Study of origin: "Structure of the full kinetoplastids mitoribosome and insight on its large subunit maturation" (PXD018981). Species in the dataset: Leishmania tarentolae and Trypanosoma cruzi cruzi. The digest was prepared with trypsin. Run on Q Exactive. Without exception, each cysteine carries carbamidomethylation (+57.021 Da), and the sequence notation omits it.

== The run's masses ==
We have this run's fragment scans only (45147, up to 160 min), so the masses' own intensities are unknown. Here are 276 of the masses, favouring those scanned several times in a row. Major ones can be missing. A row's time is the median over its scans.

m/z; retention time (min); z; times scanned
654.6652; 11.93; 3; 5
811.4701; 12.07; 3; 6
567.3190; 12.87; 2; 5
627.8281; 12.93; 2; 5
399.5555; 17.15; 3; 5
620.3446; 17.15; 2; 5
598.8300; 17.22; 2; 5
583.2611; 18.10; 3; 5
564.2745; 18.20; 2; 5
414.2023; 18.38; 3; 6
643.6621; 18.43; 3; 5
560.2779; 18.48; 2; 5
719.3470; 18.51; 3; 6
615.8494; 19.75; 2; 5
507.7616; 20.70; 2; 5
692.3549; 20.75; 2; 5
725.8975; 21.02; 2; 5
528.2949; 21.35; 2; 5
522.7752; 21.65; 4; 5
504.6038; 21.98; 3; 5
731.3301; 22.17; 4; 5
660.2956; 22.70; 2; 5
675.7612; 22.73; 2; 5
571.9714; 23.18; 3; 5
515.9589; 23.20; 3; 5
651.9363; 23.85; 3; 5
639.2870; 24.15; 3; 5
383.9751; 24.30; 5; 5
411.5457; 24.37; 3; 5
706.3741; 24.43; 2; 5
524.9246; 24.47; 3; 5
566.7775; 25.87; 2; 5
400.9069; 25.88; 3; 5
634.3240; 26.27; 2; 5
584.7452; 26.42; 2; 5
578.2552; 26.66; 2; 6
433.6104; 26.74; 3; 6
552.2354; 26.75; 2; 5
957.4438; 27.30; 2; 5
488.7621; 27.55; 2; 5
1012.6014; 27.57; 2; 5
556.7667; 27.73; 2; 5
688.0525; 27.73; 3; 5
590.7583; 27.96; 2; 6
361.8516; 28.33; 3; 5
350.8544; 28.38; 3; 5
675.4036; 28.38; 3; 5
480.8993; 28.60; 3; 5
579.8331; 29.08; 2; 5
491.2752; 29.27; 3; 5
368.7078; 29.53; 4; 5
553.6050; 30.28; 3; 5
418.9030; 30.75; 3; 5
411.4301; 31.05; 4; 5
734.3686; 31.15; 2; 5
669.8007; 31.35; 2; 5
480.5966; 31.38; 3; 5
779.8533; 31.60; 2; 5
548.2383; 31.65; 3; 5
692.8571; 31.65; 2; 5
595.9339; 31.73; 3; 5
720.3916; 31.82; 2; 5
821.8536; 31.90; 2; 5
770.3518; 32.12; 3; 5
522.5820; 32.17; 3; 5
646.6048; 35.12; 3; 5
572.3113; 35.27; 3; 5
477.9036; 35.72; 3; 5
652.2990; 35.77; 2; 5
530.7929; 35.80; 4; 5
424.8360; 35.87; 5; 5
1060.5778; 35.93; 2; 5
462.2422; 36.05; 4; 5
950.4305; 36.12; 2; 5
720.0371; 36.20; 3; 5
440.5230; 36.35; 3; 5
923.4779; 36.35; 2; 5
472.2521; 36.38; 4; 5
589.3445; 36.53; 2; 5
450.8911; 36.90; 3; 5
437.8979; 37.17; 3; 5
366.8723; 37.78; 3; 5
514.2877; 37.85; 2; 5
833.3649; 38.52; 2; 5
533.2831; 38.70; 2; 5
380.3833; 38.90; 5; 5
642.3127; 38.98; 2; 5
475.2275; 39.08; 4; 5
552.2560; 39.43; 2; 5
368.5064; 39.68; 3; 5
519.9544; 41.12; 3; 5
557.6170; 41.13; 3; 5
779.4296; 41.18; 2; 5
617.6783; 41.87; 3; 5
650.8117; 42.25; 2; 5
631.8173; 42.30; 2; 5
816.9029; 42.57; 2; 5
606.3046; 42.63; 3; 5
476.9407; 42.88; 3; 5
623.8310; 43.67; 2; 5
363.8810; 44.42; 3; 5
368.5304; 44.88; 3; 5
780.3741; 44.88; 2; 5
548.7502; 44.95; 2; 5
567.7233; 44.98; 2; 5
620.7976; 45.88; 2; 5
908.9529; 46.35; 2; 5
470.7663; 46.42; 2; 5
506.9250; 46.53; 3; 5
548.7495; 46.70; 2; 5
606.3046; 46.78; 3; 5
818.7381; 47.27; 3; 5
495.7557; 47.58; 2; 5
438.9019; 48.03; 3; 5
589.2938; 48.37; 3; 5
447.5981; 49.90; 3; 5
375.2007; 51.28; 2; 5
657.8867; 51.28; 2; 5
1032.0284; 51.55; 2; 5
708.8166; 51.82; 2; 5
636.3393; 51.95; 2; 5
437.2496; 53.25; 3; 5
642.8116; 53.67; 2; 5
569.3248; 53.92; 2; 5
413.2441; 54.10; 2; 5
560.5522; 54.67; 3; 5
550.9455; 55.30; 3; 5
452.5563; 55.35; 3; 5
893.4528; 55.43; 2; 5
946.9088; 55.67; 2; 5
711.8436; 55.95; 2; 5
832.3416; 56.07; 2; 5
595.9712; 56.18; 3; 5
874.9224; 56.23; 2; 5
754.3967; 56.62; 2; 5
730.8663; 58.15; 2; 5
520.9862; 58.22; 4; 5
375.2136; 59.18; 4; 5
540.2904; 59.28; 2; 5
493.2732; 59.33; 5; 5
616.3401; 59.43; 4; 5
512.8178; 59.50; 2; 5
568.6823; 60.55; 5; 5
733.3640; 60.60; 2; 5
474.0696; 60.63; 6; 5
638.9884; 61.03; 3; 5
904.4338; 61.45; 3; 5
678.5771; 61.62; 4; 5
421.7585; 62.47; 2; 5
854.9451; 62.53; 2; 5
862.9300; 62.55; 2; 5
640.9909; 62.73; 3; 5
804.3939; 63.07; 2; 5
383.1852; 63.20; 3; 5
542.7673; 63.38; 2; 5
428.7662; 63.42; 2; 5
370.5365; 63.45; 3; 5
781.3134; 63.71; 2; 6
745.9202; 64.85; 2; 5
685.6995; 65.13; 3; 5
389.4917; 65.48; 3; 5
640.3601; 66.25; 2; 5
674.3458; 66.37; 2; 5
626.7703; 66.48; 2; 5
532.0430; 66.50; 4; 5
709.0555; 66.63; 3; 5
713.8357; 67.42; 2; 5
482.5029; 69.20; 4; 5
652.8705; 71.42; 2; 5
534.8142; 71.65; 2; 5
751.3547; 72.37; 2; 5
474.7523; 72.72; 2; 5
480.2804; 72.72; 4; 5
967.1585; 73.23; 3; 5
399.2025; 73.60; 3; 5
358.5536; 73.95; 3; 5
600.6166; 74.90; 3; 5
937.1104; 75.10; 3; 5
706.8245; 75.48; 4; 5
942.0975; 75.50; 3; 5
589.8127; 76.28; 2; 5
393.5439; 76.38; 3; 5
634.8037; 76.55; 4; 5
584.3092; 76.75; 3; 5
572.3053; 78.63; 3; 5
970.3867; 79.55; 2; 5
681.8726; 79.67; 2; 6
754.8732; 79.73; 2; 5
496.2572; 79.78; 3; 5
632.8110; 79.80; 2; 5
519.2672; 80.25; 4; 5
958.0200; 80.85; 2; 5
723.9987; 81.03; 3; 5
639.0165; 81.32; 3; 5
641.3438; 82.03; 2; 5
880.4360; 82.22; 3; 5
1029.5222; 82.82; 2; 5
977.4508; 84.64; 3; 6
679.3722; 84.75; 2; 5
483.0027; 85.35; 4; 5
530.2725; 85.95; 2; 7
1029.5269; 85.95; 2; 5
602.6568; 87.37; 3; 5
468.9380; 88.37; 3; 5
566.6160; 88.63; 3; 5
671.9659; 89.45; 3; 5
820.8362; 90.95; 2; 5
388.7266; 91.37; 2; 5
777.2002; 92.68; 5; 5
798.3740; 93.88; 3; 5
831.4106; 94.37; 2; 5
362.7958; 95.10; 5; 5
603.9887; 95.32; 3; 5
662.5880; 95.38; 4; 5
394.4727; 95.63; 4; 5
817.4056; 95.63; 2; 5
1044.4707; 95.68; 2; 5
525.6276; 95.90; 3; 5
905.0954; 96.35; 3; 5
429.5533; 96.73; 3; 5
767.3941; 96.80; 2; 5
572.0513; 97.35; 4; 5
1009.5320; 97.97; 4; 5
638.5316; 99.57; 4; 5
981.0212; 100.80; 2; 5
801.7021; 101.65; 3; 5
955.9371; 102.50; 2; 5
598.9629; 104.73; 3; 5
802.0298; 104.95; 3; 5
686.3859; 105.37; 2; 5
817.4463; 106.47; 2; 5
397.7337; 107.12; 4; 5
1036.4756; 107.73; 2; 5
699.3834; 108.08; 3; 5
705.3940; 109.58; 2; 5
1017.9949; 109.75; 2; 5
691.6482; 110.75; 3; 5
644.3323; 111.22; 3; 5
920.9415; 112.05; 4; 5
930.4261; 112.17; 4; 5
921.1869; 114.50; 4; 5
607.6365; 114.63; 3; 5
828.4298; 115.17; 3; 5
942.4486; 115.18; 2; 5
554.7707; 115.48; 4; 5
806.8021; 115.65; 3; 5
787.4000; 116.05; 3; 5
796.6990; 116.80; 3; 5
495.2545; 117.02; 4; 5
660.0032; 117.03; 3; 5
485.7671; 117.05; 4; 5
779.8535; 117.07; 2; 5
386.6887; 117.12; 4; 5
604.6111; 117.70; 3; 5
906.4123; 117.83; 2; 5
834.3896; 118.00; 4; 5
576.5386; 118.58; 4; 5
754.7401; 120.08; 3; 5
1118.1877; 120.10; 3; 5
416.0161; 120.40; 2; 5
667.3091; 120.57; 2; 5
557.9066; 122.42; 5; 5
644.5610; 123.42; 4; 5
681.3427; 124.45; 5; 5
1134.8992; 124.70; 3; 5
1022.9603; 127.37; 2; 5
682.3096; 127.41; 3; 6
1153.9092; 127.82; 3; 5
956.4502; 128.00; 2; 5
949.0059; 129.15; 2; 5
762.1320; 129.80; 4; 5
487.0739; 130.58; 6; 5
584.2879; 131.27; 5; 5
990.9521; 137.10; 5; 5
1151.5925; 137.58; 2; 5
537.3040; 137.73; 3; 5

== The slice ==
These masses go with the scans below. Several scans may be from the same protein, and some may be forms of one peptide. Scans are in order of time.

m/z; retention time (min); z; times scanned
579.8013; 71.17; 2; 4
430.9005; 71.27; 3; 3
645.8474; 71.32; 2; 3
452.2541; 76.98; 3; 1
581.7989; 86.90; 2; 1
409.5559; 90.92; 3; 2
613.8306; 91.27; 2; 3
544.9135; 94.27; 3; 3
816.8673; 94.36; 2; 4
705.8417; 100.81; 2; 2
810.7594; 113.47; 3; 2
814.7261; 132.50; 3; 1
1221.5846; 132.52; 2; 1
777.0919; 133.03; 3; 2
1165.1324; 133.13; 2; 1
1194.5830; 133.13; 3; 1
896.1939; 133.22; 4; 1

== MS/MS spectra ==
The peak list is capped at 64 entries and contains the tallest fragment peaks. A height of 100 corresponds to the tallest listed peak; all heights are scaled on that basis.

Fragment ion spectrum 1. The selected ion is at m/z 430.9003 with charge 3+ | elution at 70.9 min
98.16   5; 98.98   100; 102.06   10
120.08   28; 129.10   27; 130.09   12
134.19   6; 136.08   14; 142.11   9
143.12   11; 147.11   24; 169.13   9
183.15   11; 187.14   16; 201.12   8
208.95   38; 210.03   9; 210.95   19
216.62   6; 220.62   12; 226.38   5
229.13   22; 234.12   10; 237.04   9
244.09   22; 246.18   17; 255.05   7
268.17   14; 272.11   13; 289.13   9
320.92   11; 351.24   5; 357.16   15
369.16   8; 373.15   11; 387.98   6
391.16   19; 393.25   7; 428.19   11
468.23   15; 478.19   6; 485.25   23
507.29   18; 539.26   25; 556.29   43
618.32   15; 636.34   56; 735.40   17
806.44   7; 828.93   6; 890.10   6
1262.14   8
Peak labels: y(1) +K 147.11, y(2) +V 246.18, y(3) +F 393.25, y(4) +N 507.29, y(5) +E 636.34, y(6) +V 735.40, y(7) +A 806.44, b(2) +KC 289.13, b(4) +PV 485.25, b(5) +A 556.29, y(1)-H2O 129.10, y(1)-NH3 130.09, y(5)-H2O 618.32, b(2)-NH3 272.11, b(3)-NH3 369.16, b(4)-NH3 468.23, b(4)-H2O++ 234.12, b(5)-NH3 539.26, int(EN) 244.09, int(PVA) 268.17, int(CPV) 357.16, int(ENF-H2O) 373.15, int(ENF) 391.16, int(CPVA) 428.19, immonium E 102.06, immonium F 120.08
Peptide call: KCPVAVENFVK (prob. 0.99)

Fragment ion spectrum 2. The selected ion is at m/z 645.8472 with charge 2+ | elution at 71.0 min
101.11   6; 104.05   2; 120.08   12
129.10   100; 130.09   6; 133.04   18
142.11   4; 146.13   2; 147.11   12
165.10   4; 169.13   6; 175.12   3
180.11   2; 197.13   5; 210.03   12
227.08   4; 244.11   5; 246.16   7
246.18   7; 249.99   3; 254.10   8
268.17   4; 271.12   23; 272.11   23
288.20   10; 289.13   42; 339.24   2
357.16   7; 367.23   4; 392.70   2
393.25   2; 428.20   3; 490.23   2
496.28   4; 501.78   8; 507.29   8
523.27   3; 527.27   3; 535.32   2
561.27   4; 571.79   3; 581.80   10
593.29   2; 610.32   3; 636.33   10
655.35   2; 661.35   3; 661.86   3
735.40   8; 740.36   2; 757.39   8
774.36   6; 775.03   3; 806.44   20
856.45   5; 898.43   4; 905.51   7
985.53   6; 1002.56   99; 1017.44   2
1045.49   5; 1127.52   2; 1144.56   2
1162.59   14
Same neutral mass as scan 1, in a different charge state and at about the same time. Shared peaks include that scan's b(2), y(1), y(2), y(3), y(4), y(5), y(6) and y(7).
Peak labels: y(1) +K 147.11, y(2) +V 246.18, y(3) +F 393.25, y(4) +N 507.29, y(5) +E 636.33, y(6) +V 735.40, y(7) +A 806.44, y(8) +V 905.51, y(9) +P 1002.56, y(9)++ 501.78, y(10) +C 1162.59, y(10)++ 581.80, b(2) +KC 289.13, b(6) 655.35, b(7)++ +E 392.70, b(8) +N 898.43, b(9) +F 1045.49, b(9)++ 523.27, b(10) +V 1144.56, y(1)-H2O 129.10, y(1)-NH3 130.09, y(9)-NH3 985.53, b(2)-H2O 271.12, b(2)-NH3 272.11, a(1) 101.11, int(PV-CO) 169.13, int(PV) 197.13, int(PVA) 268.17, int(CPV) 357.16, int(PVAV) 367.23, int(CPVA) 428.20, int(VENF) 490.23, int(PVAVE) 496.28, int(PVAVEN) 610.32, immonium F 120.08, immonium C(cam) 133.04
Peptide call: KCPVAVENFVK (prob. 0.99)

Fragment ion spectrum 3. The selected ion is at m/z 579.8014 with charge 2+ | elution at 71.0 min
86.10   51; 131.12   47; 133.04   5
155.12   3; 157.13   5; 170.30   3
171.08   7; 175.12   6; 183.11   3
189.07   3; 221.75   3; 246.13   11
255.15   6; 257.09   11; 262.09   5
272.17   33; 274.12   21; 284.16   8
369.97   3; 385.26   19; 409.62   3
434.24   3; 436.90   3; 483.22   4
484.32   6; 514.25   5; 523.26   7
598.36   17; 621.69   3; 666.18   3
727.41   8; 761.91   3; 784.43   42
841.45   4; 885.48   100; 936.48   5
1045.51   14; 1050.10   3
Peak labels: y(1) +R 175.12, y(2) +P 272.17, y(3) +L 385.26, y(4) +V 484.32, y(5) +N 598.36, y(6) +E 727.41, y(7) +G 784.43, y(8) +T 885.48, y(9) +C 1045.51, y(9)++ 523.26, b(2) +LC 274.12, y(2)-NH3 255.15, y(8)-H2O++ 434.24, y(9)-H2O++ 514.25, a(2) 246.13, int(CT) 262.09, immonium L/I 86.10, immonium C(cam) 133.04
Peptide call: LCTGENVLPR (prob. 0.99)

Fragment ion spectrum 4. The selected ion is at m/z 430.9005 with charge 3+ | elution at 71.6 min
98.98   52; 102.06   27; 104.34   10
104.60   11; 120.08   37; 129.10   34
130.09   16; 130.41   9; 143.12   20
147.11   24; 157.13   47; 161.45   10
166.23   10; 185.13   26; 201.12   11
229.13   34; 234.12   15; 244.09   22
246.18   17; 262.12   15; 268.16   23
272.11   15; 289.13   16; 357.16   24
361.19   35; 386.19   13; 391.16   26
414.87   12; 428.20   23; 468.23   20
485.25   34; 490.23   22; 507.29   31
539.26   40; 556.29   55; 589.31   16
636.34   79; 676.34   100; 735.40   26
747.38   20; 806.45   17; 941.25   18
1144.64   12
The same neutral mass as scan 2, at another charge. Recurring here: that scan's b(2), y(1), y(2), y(4), y(5), y(6) and y(7).
Peak labels: y(1) +K 147.11, y(2) +V 246.18, y(4) +NF 507.29, y(5) +E 636.34, y(6) +V 735.40, y(7) +A 806.45, b(2) +KC 289.13, b(3) +P 386.19, b(4) +V 485.25, b(5) +A 556.29, y(1)-H2O 129.10, y(1)-NH3 130.09, b(2)-NH3 272.11, b(4)-NH3 468.23, b(4)-H2O++ 234.12, b(5)-NH3 539.26, int(EN) 244.09, int(NF) 262.12, int(PVA) 268.16, int(CPV) 357.16, int(ENF) 391.16, int(CPVA) 428.20, immonium E 102.06, immonium F 120.08
Peptide call: KCPVAVENFVK (prob. 0.99)

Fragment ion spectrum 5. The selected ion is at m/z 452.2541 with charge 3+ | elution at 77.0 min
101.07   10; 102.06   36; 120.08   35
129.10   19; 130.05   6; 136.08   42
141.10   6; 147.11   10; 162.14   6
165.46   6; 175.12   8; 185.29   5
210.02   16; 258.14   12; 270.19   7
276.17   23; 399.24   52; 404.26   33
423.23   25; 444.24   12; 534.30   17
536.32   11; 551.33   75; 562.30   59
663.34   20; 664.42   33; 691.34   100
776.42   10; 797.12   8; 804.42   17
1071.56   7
Peak labels: y(1) +K 147.11, y(3) +TR 404.26, y(4) +F 551.33, y(4)++ 276.17, y(5) +L 664.42, b(2) +RI 270.19, b(3) +E 399.24, b(4) +Y 562.30, b(5) +E 691.34, b(6) +L 804.42, y(1)-H2O 129.10, y(4)-NH3 534.30, y(6)-NH3 776.42, a(5) 663.34, immonium E 102.06, immonium F 120.08, immonium Y 136.08
Peptide call: RIEYELFTRK (prob. 0.99)

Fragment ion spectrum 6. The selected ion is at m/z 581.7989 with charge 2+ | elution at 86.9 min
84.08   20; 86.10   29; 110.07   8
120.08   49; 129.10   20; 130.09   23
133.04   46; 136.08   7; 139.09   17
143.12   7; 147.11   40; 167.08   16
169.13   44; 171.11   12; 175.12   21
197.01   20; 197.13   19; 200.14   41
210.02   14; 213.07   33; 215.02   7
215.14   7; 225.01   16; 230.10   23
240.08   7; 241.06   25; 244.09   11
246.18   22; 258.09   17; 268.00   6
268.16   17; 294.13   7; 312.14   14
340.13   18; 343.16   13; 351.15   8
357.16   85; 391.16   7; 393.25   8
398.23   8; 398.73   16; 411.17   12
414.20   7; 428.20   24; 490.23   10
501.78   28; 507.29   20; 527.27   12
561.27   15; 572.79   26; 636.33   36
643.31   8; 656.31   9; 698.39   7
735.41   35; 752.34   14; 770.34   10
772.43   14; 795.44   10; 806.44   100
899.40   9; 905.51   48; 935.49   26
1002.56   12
Relative to scan 1, this peptide measures about 128.10 Da lighter. The peaks in common include scan 1's y(1), y(2), y(3), y(4), y(5), y(6) and y(7). Shifted by that mass: scan 1's b(4) to 357.16 (b(3) here), b(5) to 428.20 (b(4) here).
Peak labels: y(1) +K 147.11, y(2) +V 246.18, y(3) +F 393.25, y(4) +N 507.29, y(5) +E 636.33, y(6) +V 735.41, y(7) +A 806.44, y(8) +V 905.51, y(9) +P 1002.56, y(9)++ 501.78, b(2) +CP 258.09, b(3) +V 357.16, b(4) +A 428.20, b(5) +V 527.27, b(6) +E 656.31, b(7) +N 770.34, y(1)-H2O 129.10, y(1)-NH3 130.09, b(2)-H2O 240.08, b(7)-H2O 752.34, b(8)-H2O 899.40, a(1) 133.04, a(2) 230.10, p-H2O++ 572.79, int(VA-CO) 143.12, int(PV-CO) 169.13, int(VA) 171.11, int(PV) 197.13, int(EN) 244.09, int(PVA) 268.16, int(VEN) 343.16, int(ENF) 391.16, int(AVEN) 414.20, int(VENF) 490.23, immonium K-NH3 84.08, immonium F 120.08
Peptide call: CPVAVENFVK (prob. 0.99)

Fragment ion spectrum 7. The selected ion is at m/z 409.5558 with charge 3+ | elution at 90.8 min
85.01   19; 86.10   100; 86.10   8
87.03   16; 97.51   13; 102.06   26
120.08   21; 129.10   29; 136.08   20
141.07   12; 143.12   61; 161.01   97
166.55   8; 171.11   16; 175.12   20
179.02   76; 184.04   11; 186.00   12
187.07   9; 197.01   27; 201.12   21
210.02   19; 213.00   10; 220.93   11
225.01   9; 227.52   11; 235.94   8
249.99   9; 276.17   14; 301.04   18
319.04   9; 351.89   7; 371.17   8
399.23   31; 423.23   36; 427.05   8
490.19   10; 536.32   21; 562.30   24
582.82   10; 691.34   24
Compared with scan 5, this peptide measures about 128.09 Da lighter. Recurring here: that scan's b(3), b(4) and b(5). Shifted by that mass: that scan's y(3) to 276.17 (y(2) here), y(4) to 423.23 (y(3) here), y(5) to 536.32 (y(4) here).
Peak labels: y(1) +R 175.12, y(2) +T 276.17, y(3) +F 423.23, y(4) +L 536.32, b(3) +RIE 399.23, b(4) +Y 562.30, b(5) +E 691.34, immonium L/I 86.10, immonium E 102.06, immonium F 120.08, immonium Y 136.08
Peptide call: RIEYELFTR (prob. 0.99)

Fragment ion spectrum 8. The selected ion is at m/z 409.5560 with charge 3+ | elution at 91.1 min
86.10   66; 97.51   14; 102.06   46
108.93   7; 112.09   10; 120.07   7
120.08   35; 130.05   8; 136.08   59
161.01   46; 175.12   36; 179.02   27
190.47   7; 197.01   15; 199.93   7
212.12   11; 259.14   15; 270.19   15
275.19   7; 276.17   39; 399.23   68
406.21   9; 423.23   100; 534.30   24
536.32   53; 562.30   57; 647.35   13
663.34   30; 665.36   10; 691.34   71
The same precursor as scan 7 and at about the same time. Recurring here: scan 7's b(3), b(4), b(5), y(1), y(2), y(3) and y(4).
Peak labels: y(1) +R 175.12, y(2) +T 276.17, y(3) +F 423.23, y(3)++ 212.12, y(4) +L 536.32, y(5) +E 665.36, b(2) +RI 270.19, b(3) +E 399.23, b(4) +Y 562.30, b(5) +E 691.34, y(2)-NH3 259.14, y(3)-NH3 406.21, y(5)-H2O 647.35, a(4) 534.30, a(5) 663.34, immonium L/I 86.10, immonium E 102.06, immonium R-NH3 112.09, immonium F 120.08, immonium Y 136.08
Peptide call: RIEYELFTR (prob. 0.99)

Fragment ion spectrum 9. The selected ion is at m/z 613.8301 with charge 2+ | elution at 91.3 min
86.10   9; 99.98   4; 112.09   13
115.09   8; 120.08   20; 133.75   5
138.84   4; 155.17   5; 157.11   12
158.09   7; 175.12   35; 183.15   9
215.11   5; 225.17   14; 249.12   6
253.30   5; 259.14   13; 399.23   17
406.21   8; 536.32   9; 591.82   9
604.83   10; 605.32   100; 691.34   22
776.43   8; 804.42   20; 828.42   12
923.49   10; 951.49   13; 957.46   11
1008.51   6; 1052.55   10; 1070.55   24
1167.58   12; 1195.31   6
The same neutral mass as scan 7, at another charge. Shared peaks include scan 7's b(3), b(5), y(1) and y(4).
Peak labels: y(1) +R 175.12, y(4) +LFT 536.32, y(6) +YE 828.42, y(7) +E 957.46, y(8) +I 1070.55, b(3) +RIE 399.23, b(5) +YE 691.34, b(6) +L 804.42, b(7) +F 951.49, b(8) +T 1052.55, y(1)-H2O 157.11, y(1)-NH3 158.09, y(2)-NH3 259.14, y(3)-NH3 406.21, a(6) 776.43, p-H2O++ 604.83, p-NH3++ 605.32, int(FT) 249.12, immonium L/I 86.10, immonium R-NH3 112.09, immonium F 120.08
Peptide call: RIEYELFTR (prob. 0.99)

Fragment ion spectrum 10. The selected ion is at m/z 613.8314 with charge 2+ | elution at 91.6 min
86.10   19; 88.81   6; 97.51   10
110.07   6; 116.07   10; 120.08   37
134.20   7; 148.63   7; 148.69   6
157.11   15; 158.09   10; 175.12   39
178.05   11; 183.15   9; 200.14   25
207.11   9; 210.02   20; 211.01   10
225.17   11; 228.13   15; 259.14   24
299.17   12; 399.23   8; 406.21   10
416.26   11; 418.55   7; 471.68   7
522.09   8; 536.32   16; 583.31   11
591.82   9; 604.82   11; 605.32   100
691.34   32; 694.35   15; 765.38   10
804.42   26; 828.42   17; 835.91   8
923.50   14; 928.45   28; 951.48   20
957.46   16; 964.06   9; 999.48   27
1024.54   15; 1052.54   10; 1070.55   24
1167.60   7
Same neutral mass as scan 8, in a different charge state. The peaks in common include scan 8's b(3), b(5), y(1) and y(4).
Peak labels: y(1) +R 175.12, y(4) +LFT 536.32, y(6) +YE 828.42, y(7) +E 957.46, y(8) +I 1070.55, b(3) +RIE 399.23, b(5) +YE 691.34, b(6) +L 804.42, b(7) +F 951.48, b(8) +T 1052.54, y(1)-H2O 157.11, y(1)-NH3 158.09, y(2)-NH3 259.14, y(3)-NH3 406.21, a(7) 923.50, a(8) 1024.54, p-H2O++ 604.82, p-NH3++ 605.32, immonium L/I 86.10, immonium F 120.08
Peptide call: RIEYELFTR (prob. 0.99)

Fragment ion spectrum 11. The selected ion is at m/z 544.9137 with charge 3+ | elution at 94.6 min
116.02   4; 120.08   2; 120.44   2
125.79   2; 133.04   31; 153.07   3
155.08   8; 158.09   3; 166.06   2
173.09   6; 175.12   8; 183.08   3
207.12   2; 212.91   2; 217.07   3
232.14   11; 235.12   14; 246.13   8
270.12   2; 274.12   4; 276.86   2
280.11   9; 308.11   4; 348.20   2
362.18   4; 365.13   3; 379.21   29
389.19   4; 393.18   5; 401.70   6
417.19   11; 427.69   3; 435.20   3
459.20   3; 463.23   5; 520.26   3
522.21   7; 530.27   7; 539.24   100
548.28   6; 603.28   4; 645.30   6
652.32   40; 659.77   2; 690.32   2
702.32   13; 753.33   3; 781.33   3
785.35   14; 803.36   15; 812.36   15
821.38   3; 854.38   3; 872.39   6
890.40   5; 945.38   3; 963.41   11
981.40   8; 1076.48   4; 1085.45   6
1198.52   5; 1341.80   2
Peak labels: y(1) +R 175.12, y(2) +G 232.14, y(3) +F 379.21, y(4) +C 539.24, y(4)++ 270.12, y(5) +I 652.32, y(6) +C 812.36, y(9) +N(+0.98)GT 1085.45, y(10) +L 1198.52, b(4) 435.20, b(5) +L 548.28, b(8) +N(+0.98)GT 821.38, b(9) +C 981.40, y(1)-NH3 158.09, y(3)-NH3 362.18, y(4)-NH3 522.21, b(2)-H2O 183.08, b(4)-H2O 417.19, b(5)-H2O 530.27, b(6)-H2O 645.30, b(7)-H2O 702.32, b(8)-H2O 803.36, b(9)-H2O 963.41, b(10)-H2O 1076.48, a(2) 173.09, int(PH-CO) 207.12, int(PH) 235.12, int(CI-CO) 246.13, int(CI) 274.12, int(CF-CO) 280.11, int(CF) 308.11, int(PHL) 348.20, int(CFG) 365.13, int(PHLN(+0.98)) 463.23, immonium F 120.08, immonium C(cam) 133.04
Peptide call: EAPHLN(+0.98)GTCICFGR (prob. 0.98)

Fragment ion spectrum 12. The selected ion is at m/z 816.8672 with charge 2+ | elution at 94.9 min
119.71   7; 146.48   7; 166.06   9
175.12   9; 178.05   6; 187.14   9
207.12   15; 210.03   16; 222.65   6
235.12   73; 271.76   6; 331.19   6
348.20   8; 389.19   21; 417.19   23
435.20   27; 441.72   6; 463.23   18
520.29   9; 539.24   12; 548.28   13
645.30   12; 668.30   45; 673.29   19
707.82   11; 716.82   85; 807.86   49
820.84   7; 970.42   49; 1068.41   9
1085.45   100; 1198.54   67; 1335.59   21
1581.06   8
Same neutral mass as scan 11, in a different charge state and at about the same time. The peaks in common include that scan's b(4), b(5), y(1), y(4), y(9) and y(10).
Peak labels: y(1) +R 175.12, y(4) +CFG 539.24, y(8) 970.42, y(9) +N(+0.98) 1085.45, y(10) +L 1198.54, y(11) +H 1335.59, y(11)++ 668.30, y(12)++ +P 716.82, b(4) 435.20, b(5) +L 548.28, y(9)-NH3 1068.41, y(12)-H2O++ 707.82, b(4)-H2O 417.19, b(6)-H2O 645.30, a(5) 520.29, p-H2O++ 807.86, int(PH-CO) 207.12, int(PH) 235.12, int(PHL) 348.20, int(PHLN(+0.98)) 463.23
Peptide call: EAPHLN(+0.98)GTCICFGR (prob. 0.99)

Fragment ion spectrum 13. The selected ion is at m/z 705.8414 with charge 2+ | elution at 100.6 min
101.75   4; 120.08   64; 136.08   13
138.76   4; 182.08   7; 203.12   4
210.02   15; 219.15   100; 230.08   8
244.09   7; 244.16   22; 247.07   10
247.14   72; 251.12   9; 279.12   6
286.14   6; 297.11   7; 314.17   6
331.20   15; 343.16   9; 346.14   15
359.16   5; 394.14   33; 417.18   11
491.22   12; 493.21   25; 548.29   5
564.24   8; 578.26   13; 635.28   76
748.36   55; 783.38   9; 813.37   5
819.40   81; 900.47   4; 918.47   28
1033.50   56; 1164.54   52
Peak labels: y(2) +PK 244.16, y(3) +S 331.20, y(4) +C 491.22, y(5) +S 578.26, y(6) +G 635.28, y(7) +I 748.36, y(8) +A 819.40, y(9) +V 918.47, y(10) +D 1033.50, y(11) +M 1164.54, b(2) +VF 247.14, b(4) +MD 493.21, y(3)-NH3 314.17, y(9)-H2O 900.47, a(2) 219.15, int(MD) 247.07, int(FM-CO) 251.12, int(FM) 279.12, int(DVA) 286.14, int(MDV) 346.14, int(FMD) 394.14, int(MDVA) 417.18, immonium F 120.08
Peptide call: VFMDVAIGSCSPK (prob. 0.99)

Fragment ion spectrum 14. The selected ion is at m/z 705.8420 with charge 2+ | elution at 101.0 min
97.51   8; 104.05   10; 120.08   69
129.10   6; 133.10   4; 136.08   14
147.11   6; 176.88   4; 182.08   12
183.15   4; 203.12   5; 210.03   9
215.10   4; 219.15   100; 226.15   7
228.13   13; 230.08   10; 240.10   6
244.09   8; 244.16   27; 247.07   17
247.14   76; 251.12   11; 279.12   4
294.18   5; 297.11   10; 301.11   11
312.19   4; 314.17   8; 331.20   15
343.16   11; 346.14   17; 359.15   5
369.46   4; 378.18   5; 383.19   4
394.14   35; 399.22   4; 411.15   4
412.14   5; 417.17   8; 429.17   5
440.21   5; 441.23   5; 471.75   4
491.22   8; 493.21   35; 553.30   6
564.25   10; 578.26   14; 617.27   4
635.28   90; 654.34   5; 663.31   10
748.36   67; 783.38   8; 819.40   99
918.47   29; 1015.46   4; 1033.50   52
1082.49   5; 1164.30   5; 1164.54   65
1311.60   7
The same precursor as scan 13 and at about the same time. The peaks in common include scan 13's y(4), y(5), y(6), y(7), y(8), y(9), y(10) and y(11).
Peak labels: y(1) +K 147.11, y(2) +P 244.16, y(3) +S 331.20, y(4) +C 491.22, y(5) +S 578.26, y(6) +G 635.28, y(7) +I 748.36, y(8) +A 819.40, y(9) +V 918.47, y(10) +D 1033.50, y(11) +M 1164.54, y(12) +F 1311.60, b(2) +VF 247.14, b(3) +M 378.18, b(4) +D 493.21, b(6) +VA 663.31, y(1)-H2O 129.10, y(2)-H2O 226.15, y(3)-NH3 314.17, y(6)-H2O 617.27, a(2) 219.15, int(DV) 215.10, int(MD) 247.07, int(FM-CO) 251.12, int(FM) 279.12, int(MDV) 346.14, int(FMD) 394.14, int(DVAI) 399.22, immonium M 104.05, immonium F 120.08
Peptide call: VFMDVAIGSCSPK (prob. 0.99)

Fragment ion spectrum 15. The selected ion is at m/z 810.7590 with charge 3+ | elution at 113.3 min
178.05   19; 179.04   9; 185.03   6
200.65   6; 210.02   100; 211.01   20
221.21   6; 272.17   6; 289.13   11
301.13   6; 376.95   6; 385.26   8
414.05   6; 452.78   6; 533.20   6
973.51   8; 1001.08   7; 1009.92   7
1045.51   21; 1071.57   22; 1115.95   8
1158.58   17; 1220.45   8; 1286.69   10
Relative to scan 2, this peptide measures about 1139.58 Da heavier. The peaks in common include that scan's b(2) and b(9). Shifted by that mass, divided by the ion's charge: that scan's y(1) to 1286.69 (y(11) here), y(9)++ to 1071.57 (y(19)++ here).
Peak labels: y(2) +PR 272.17, y(3) +L 385.26, y(10) 1158.58, y(11) +K 1286.69, y(17)++ 973.51, y(19)++ +PV 1071.57, b(2) +KC 289.13, b(9) 1045.51
Peptide call: KCPVAVENFVKLCTGENVLPR (prob. 0.90)

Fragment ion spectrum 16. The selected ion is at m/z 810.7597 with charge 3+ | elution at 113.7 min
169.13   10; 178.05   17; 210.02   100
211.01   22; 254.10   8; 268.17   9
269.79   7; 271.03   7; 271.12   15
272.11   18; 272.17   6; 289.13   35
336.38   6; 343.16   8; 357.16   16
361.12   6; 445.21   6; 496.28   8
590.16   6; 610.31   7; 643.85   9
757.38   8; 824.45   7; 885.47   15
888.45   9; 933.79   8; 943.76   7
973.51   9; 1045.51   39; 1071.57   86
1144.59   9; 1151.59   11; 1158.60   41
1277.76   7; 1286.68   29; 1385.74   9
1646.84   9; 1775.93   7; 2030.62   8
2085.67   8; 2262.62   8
Same precursor as scan 15 and at about the same time. Shared peaks include that scan's b(2), b(9), y(2), y(10), y(11), y(17)++ and y(19)++.
Peak labels: y(2) +PR 272.17, y(8) 885.47, y(10) +LC 1158.60, y(11) +K 1286.68, y(11)++ 643.85, y(15) 1775.93, y(15)++ 888.45, y(17)++ +AV 973.51, y(19)++ +PV 1071.57, y(20)++ +C 1151.59, b(2) +KC 289.13, b(9) 1045.51, b(10) +V 1144.59, b(12) +KL 1385.74, b(14) +CT 1646.84, b(2)-H2O 271.12, b(2)-NH3 272.11, int(PVA) 268.17, int(VEN) 343.16, int(CPV) 357.16, int(PVAVE) 496.28
Peptide call: KCPVAVENFVKLCTGENVLPR (prob. 0.99)

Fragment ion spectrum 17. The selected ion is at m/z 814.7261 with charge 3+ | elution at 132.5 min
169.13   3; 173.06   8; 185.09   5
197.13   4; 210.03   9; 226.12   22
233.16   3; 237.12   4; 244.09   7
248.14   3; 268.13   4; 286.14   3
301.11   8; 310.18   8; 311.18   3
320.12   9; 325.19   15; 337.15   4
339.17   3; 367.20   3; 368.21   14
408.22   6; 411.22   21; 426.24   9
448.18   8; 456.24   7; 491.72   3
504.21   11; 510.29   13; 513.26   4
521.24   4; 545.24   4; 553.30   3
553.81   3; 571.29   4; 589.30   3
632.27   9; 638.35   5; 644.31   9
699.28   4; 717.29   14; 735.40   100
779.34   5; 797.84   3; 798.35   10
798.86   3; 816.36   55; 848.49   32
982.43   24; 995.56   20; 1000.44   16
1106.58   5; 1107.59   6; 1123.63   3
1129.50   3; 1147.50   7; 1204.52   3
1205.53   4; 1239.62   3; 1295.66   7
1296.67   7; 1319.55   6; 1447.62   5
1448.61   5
Peak labels: y(2) +YK 310.18, y(3) +T 411.22, y(4) +V 510.29, y(5) +Q 638.35, y(6) +P 735.40, y(6)++ 368.21, y(7) +L 848.49, y(8) +F 995.56, y(9) +Q 1123.63, y(11) +GD 1295.66, b(2) +VP 197.13, b(5) +STA 456.24, b(6) +G 513.26, b(7) +M 644.31, b(9) +GD 816.36, b(11) +PS 1000.44, b(12) +F 1147.50, b(13) +G 1204.52, b(14) +D 1319.55, b(15) +Q 1447.62, y(9)-NH3 1106.58, y(9)-H2O++ 553.30, b(4)-H2O 367.20, b(9)-H2O 798.35, b(11)-H2O 982.43, b(12)-H2O 1129.50, a(2) 169.13, int(GD) 173.06, int(PS) 185.09, int(PQ) 226.12, int(DQ) 244.09, int(PST-H2O) 268.13, int(PST) 286.14, int(GDQ) 301.11, int(FGD) 320.12, int(PQV) 325.19, int(PQVT) 426.24, int(FGDQ) 448.18, int(PSFGD) 504.21, int(PSTAGM) 545.24, int(PQVTY) 589.30, int(PSFGDQ) 632.27, y(9)-H2O++ iso1 553.81, y(9)-NH3 iso1 1107.59, y(11) iso1 1296.67, b(15) iso1 1448.61
Peptide call: VPSTAGMGDPSFGDQFLPQVTYK (prob. 0.95)

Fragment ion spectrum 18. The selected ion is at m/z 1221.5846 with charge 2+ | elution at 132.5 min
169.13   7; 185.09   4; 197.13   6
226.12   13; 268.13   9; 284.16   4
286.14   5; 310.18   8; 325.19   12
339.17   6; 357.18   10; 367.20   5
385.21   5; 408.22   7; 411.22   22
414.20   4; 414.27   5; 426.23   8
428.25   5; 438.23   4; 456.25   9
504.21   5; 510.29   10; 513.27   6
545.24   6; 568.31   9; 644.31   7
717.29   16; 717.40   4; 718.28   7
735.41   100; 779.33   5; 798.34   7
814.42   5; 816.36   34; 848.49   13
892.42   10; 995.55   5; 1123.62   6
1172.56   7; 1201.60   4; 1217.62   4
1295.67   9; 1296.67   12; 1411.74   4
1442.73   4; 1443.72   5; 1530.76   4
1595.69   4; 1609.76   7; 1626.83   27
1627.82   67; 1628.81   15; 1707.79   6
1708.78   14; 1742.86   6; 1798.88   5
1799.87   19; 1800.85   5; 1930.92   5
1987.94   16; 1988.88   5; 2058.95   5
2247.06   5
The same neutral mass as scan 17, in a different charge state and at about the same time. Shared peaks include scan 17's y(2), y(3), y(4), y(6), y(7), y(8), y(9) and y(11).
Peak labels: y(2) +YK 310.18, y(3) +T 411.22, y(4) +V 510.29, y(6) +PQ 735.41, y(7) +L 848.49, y(8) +F 995.55, y(9) +Q 1123.62, y(11) +GD 1295.67, y(12) +F 1442.73, y(14) +PS 1626.83, y(16) +GD 1798.88, b(2) +VP 197.13, b(3) +S 284.16, b(4) +T 385.21, b(5) +A 456.25, b(6) +G 513.27, b(7) +M 644.31, b(9) +GD 816.36, b(17) 1707.79, y(6)-H2O 717.40, b(4)-H2O 367.20, b(5)-H2O 438.23, b(9)-H2O 798.34, a(2) 169.13, a(5) 428.25, int(PS) 185.09, int(PQ) 226.12, int(PST-H2O) 268.13, int(PST) 286.14, int(PQV) 325.19, int(PSTA) 357.18, int(PSTAG) 414.20, int(PQVT) 426.23, int(PSFGD) 504.21, int(PSTAGM) 545.24, y(11) iso1 1296.67, y(12) iso1 1443.72
Peptide call: VPSTAGMGDPSFGDQFLPQVTYK (prob. 0.99)

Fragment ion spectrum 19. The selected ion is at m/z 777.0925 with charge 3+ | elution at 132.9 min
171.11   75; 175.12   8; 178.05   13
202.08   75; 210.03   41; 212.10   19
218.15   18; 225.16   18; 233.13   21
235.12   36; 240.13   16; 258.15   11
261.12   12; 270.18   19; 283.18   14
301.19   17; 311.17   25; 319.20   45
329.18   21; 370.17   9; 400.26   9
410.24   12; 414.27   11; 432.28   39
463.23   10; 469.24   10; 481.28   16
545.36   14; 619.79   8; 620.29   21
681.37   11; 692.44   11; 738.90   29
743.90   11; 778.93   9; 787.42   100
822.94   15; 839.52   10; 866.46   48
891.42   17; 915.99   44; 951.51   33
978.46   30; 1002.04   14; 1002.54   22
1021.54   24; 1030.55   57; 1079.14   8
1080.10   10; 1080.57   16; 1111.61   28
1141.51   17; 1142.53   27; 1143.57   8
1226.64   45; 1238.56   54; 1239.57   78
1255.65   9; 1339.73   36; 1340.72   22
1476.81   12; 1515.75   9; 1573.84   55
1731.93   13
Peak labels: y(2) +AK 218.15, y(3) +T 319.20, y(4) +L 432.28, y(5) +I 545.36, y(6) +F 692.44, y(10) 1111.61, y(11) +N(+0.98) 1226.64, y(12) +L 1339.73, y(13) +H 1476.81, y(13)++ 738.90, y(14) +P 1573.84, y(14)++ 787.42, y(15)++ +A 822.94, y(16) +S 1731.93, y(16)++ 866.46, y(17)++ +V 915.99, y(18)++ +A 951.51, y(19)++ +T 1002.04, y(20)++ +G 1030.55, b(2) +GL 171.11, b(3) +V 270.18, y(3)-H2O 301.19, y(4)-H2O 414.27, y(20)-H2O++ 1021.54, b(5)-H2O 410.24, b(6)-H2O 481.28, int(PH) 235.12, int(VGT-H2O) 240.13, int(VGT) 258.15, int(VGTA) 329.18, int(PHLN(+0.98)) 463.23, y(19)++ iso1 1002.54
Peptide call: GLVGTAVSAPHLN(+0.98)GSQFFILTAK (prob. 0.98)

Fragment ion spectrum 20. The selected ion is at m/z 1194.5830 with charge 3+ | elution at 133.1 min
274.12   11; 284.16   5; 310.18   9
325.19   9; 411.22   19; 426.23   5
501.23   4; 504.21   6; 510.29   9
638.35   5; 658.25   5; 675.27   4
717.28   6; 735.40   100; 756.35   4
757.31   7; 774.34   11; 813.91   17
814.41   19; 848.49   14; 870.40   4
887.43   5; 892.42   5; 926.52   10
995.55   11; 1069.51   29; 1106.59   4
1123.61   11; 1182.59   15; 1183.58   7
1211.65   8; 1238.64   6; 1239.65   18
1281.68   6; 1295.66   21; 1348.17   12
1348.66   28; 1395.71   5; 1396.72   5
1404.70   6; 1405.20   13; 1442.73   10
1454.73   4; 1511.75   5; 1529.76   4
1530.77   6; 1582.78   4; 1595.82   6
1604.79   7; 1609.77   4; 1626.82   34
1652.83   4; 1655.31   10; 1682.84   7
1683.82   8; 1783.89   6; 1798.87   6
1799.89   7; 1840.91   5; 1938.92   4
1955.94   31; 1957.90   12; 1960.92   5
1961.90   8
Relative to scan 17, this peptide measures about 1139.57 Da heavier. Recurring here: that scan's y(3), y(4), y(5), y(6), y(7), y(8), y(9) and y(11). Shifted by that mass: scan 17's b(5) to 1595.82 (b(15) here), b(6) to 1652.83 (b(16) here), b(7) to 1783.89 (b(17) here), b(9) to 1955.94 (b(19) here).
Peak labels: y(2) +YK 310.18, y(3) +T 411.22, y(4) +V 510.29, y(5) +Q 638.35, y(6) +P 735.40, y(7) +L 848.49, y(8) +F 995.55, y(9) +Q 1123.61, y(10) +D 1238.64, y(11) +G 1295.66, y(12) +F 1442.73, y(13) +S 1529.76, y(14) +P 1626.82, y(14)++ 813.91, y(16) +GD 1798.87, y(25)++ 1348.17, y(26)++ +L 1404.70, b(2) +LC 274.12, b(6) 675.27, b(7) +V 774.34, b(8) +L 887.43, b(11) +PRV 1239.65, b(15) 1595.82, b(16) +G 1652.83, b(17) +M 1783.89, b(18) +G 1840.91, b(19) +D 1955.94, y(9)-NH3 1106.59, y(13)-H2O 1511.75, y(14)-NH3 1609.77, y(26)-H2O++ 1395.71, b(6)-NH3 658.25, b(7)-H2O 756.35, b(7)-NH3 757.31, b(8)-NH3 870.40, b(19)-NH3 1938.92, a(11) 1211.65, int(VPS) 284.16, int(PQV) 325.19, int(PQVT) 426.23, int(PSFGD) 504.21, y(14)++ iso1 814.41, y(25)++ iso1 1348.66, y(26)++ iso1 1405.20, y(13) iso1 1530.77, y(16) iso1 1799.89
Peptide call: LCTGENVLPRVPSTAGMGDPSFGDQFLPQVTYK (prob. 0.99)

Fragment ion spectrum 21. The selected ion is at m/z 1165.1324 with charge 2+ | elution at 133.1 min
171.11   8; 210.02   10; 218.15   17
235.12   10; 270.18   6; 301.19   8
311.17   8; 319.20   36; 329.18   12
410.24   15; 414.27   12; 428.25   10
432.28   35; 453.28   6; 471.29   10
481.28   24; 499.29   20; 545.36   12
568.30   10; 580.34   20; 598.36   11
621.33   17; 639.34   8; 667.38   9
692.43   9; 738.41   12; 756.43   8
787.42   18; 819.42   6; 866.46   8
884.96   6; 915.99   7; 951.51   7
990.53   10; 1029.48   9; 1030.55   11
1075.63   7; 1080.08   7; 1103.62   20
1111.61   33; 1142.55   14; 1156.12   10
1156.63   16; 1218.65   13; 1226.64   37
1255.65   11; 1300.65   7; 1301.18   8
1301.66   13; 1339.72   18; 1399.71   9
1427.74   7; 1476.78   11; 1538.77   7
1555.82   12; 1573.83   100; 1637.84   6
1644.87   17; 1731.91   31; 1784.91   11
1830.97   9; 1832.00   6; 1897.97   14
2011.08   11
Same neutral mass as scan 19, in a different charge state and at about the same time. The peaks in common include that scan's y(13), y(14), y(14)++, y(16), y(16)++, y(17)++, y(18)++ and y(20)++.
Peak labels: y(2) +AK 218.15, y(3) +T 319.20, y(4) +L 432.28, y(5) +I 545.36, y(6) +F 692.43, y(10) 1111.61, y(11) +N(+0.98) 1226.64, y(12) +L 1339.72, y(13) +H 1476.78, y(14) +P 1573.83, y(14)++ 787.42, y(15) +A 1644.87, y(16) +S 1731.91, y(16)++ 866.46, y(17) +V 1830.97, y(17)++ 915.99, y(18)++ +A 951.51, y(20)++ +GT 1030.55, y(21)++ +V 1080.08, b(2) +GL 171.11, b(3) +V 270.18, b(5) +GT 428.25, b(6) +A 499.29, b(7) +V 598.36, b(9) +SA 756.43, b(11) +PH 990.53, b(12) +L 1103.62, b(13) +N(+0.98) 1218.65, b(17) 1637.84, b(17)++ 819.42, b(18) +F 1784.91, b(19) +I 1897.97, b(20) +L 2011.08, y(3)-H2O 301.19, y(4)-H2O 414.27, y(14)-H2O 1555.82, b(5)-H2O 410.24, b(6)-H2O 481.28, b(7)-H2O 580.34, b(8)-H2O 667.38, b(9)-H2O 738.41, a(6) 471.29, a(12) 1075.63, p-H2O++ 1156.12, p-NH3++ 1156.63, int(PH) 235.12, int(VGTA) 329.18
Peptide call: GLVGTAVSAPHLN(+0.98)GSQFFILTAK (prob. 0.99)

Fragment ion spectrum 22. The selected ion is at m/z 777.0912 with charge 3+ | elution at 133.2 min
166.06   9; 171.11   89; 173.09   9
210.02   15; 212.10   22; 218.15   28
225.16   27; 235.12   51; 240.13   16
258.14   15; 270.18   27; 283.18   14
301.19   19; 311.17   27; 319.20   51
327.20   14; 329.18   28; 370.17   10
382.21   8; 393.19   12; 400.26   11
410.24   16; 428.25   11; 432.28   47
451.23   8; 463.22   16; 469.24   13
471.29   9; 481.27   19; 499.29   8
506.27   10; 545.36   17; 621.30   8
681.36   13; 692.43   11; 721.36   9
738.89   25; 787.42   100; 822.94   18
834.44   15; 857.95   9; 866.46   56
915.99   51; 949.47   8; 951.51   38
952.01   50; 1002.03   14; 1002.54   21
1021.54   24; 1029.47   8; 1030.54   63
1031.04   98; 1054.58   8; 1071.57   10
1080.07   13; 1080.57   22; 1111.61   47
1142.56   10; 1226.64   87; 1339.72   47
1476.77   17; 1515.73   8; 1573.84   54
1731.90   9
The same neutral mass as scan 21, at another charge and at about the same time. The peaks in common include that scan's y(14), y(14)++, y(16), y(16)++, y(17)++, y(18)++, y(20)++ and y(21)++.
Peak labels: y(2) +AK 218.15, y(3) +T 319.20, y(4) +L 432.28, y(5) +I 545.36, y(6) +F 692.43, y(9) +SQF 1054.58, y(10) +G 1111.61, y(11) +N(+0.98) 1226.64, y(12) +L 1339.72, y(13) +H 1476.77, y(13)++ 738.89, y(14) +P 1573.84, y(14)++ 787.42, y(15)++ +A 822.94, y(16) +S 1731.90, y(16)++ 866.46, y(17)++ +V 915.99, y(18)++ +A 951.51, y(19)++ +T 1002.03, y(20)++ +G 1030.54, y(21)++ +V 1080.07, b(2) +GL 171.11, b(3) +V 270.18, b(4) +G 327.20, b(5) +T 428.25, b(6) +A 499.29, y(3)-H2O 301.19, y(16)-NH3++ 857.95, y(20)-H2O++ 1021.54, y(21)-NH3++ 1071.57, b(5)-H2O 410.24, b(6)-H2O 481.27, a(6) 471.29, int(TA) 173.09, int(PH) 235.12, int(VGT-H2O) 240.13, int(VGT) 258.14, int(VGTA) 329.18, int(SAPH) 393.19, y(18)++ iso1 952.01, y(19)++ iso1 1002.54, y(20)++ iso1 1031.04, y(21)++ iso1 1080.57
Peptide call: GLVGTAVSAPHLN(+0.98)GSQFFILTAK (prob. 0.99)

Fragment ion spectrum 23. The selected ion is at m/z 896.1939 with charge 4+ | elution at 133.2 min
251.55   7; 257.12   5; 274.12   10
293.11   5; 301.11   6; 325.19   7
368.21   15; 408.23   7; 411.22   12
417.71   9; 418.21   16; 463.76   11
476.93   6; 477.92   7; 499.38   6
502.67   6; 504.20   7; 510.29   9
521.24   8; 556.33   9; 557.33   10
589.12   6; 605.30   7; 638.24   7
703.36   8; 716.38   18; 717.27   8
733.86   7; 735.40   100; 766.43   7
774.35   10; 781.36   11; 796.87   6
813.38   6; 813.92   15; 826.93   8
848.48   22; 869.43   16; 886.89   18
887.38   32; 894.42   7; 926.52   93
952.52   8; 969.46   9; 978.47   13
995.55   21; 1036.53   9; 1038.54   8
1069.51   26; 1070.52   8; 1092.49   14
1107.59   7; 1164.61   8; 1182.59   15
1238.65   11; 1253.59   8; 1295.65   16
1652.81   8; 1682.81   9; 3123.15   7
The same neutral mass as scan 20, in a different charge state and at about the same time. Shared peaks include scan 20's y(3), y(4), y(6), y(7), y(8), y(10), y(11) and y(14)++.
Peak labels: y(3) +TYK 411.22, y(4) +V 510.29, y(6) +PQ 735.40, y(6)++ 368.21, y(7) +L 848.48, y(8) +F 995.55, y(10) +DQ 1238.65, y(11) +G 1295.65, y(14)++ +PSF 813.92, b(2) +LC 274.12, b(7) 774.35, b(16) 1652.81, b(16)++ 826.93, b(19)++ +MGD 978.47, b(21)++ +PS 1070.52, b(8)-H2O 869.43, b(13)-H2O++ 703.36, b(19)-H2O++ 969.46, int(GEN) 301.11, int(PQV) 325.19
Peptide call: LCTGENVLPRVPSTAGMGDPSFGDQFLPQVTYK (prob. 0.90)

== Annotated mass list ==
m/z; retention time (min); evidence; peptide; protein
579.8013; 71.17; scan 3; LCTGENVLPR; Peptidyl-prolyl cis-trans isomerase (A0A7J6Y1K2)
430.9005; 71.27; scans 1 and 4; KCPVAVENFVK; Peptidyl-prolyl cis-trans isomerase (A0A7J6Y1K2)
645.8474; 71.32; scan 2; KCPVAVENFVK; Peptidyl-prolyl cis-trans isomerase (A0A7J6Y1K2)
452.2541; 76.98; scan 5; RIEYELFTRK; Peptidyl-prolyl cis-trans isomerase (A0A7J6Y1K2)
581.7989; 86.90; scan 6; CPVAVENFVK; Peptidyl-prolyl cis-trans isomerase (A0A7J6Y1K2)
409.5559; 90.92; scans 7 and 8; RIEYELFTR; Peptidyl-prolyl cis-trans isomerase (A0A7J6Y1K2)
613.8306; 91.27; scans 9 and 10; RIEYELFTR; Peptidyl-prolyl cis-trans isomerase (A0A7J6Y1K2)
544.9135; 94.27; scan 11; EAPHLN(+0.98)GTCICFGR; Peptidyl-prolyl cis-trans isomerase (A0A7J6Y1K2)
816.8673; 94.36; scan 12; EAPHLN(+0.98)GTCICFGR; Peptidyl-prolyl cis-trans isomerase (A0A7J6Y1K2)
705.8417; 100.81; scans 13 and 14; VFMDVAIGSCSPK; Peptidyl-prolyl cis-trans isomerase (A0A7J6Y1K2)
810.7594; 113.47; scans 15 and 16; KCPVAVENFVKLCTGENVLPR; Peptidyl-prolyl cis-trans isomerase (A0A7J6Y1K2)
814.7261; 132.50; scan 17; VPSTAGMGDPSFGDQFLPQVTYK; Peptidyl-prolyl cis-trans isomerase (A0A7J6Y1K2)
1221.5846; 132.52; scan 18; VPSTAGMGDPSFGDQFLPQVTYK; Peptidyl-prolyl cis-trans isomerase (A0A7J6Y1K2)
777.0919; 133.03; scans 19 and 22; GLVGTAVSAPHLN(+0.98)GSQFFILTAK; Peptidyl-prolyl cis-trans isomerase (A0A7J6Y1K2)
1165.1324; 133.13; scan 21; GLVGTAVSAPHLN(+0.98)GSQFFILTAK; Peptidyl-prolyl cis-trans isomerase (A0A7J6Y1K2)
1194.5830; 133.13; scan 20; LCTGENVLPRVPSTAGMGDPSFGDQFLPQVTYK; Peptidyl-prolyl cis-trans isomerase (A0A7J6Y1K2)
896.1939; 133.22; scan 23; LCTGENVLPRVPSTAGMGDPSFGDQFLPQVTYK; Peptidyl-prolyl cis-trans isomerase (A0A7J6Y1K2)

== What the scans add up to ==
- Scans 1, 2, 3, 4, 5, 6, 7, 8, 9, 10, 11, 12, 13, 14, 15, 16, 17, 18, 19, 20, 21, 22 and 23: 11 peptides of Peptidyl-prolyl cis-trans isomerase (ECC02_006353, A0A7J6Y1K2, Trypanosoma cruzi). These scans cover residues 81-146 and 195-231 of its 265 residues.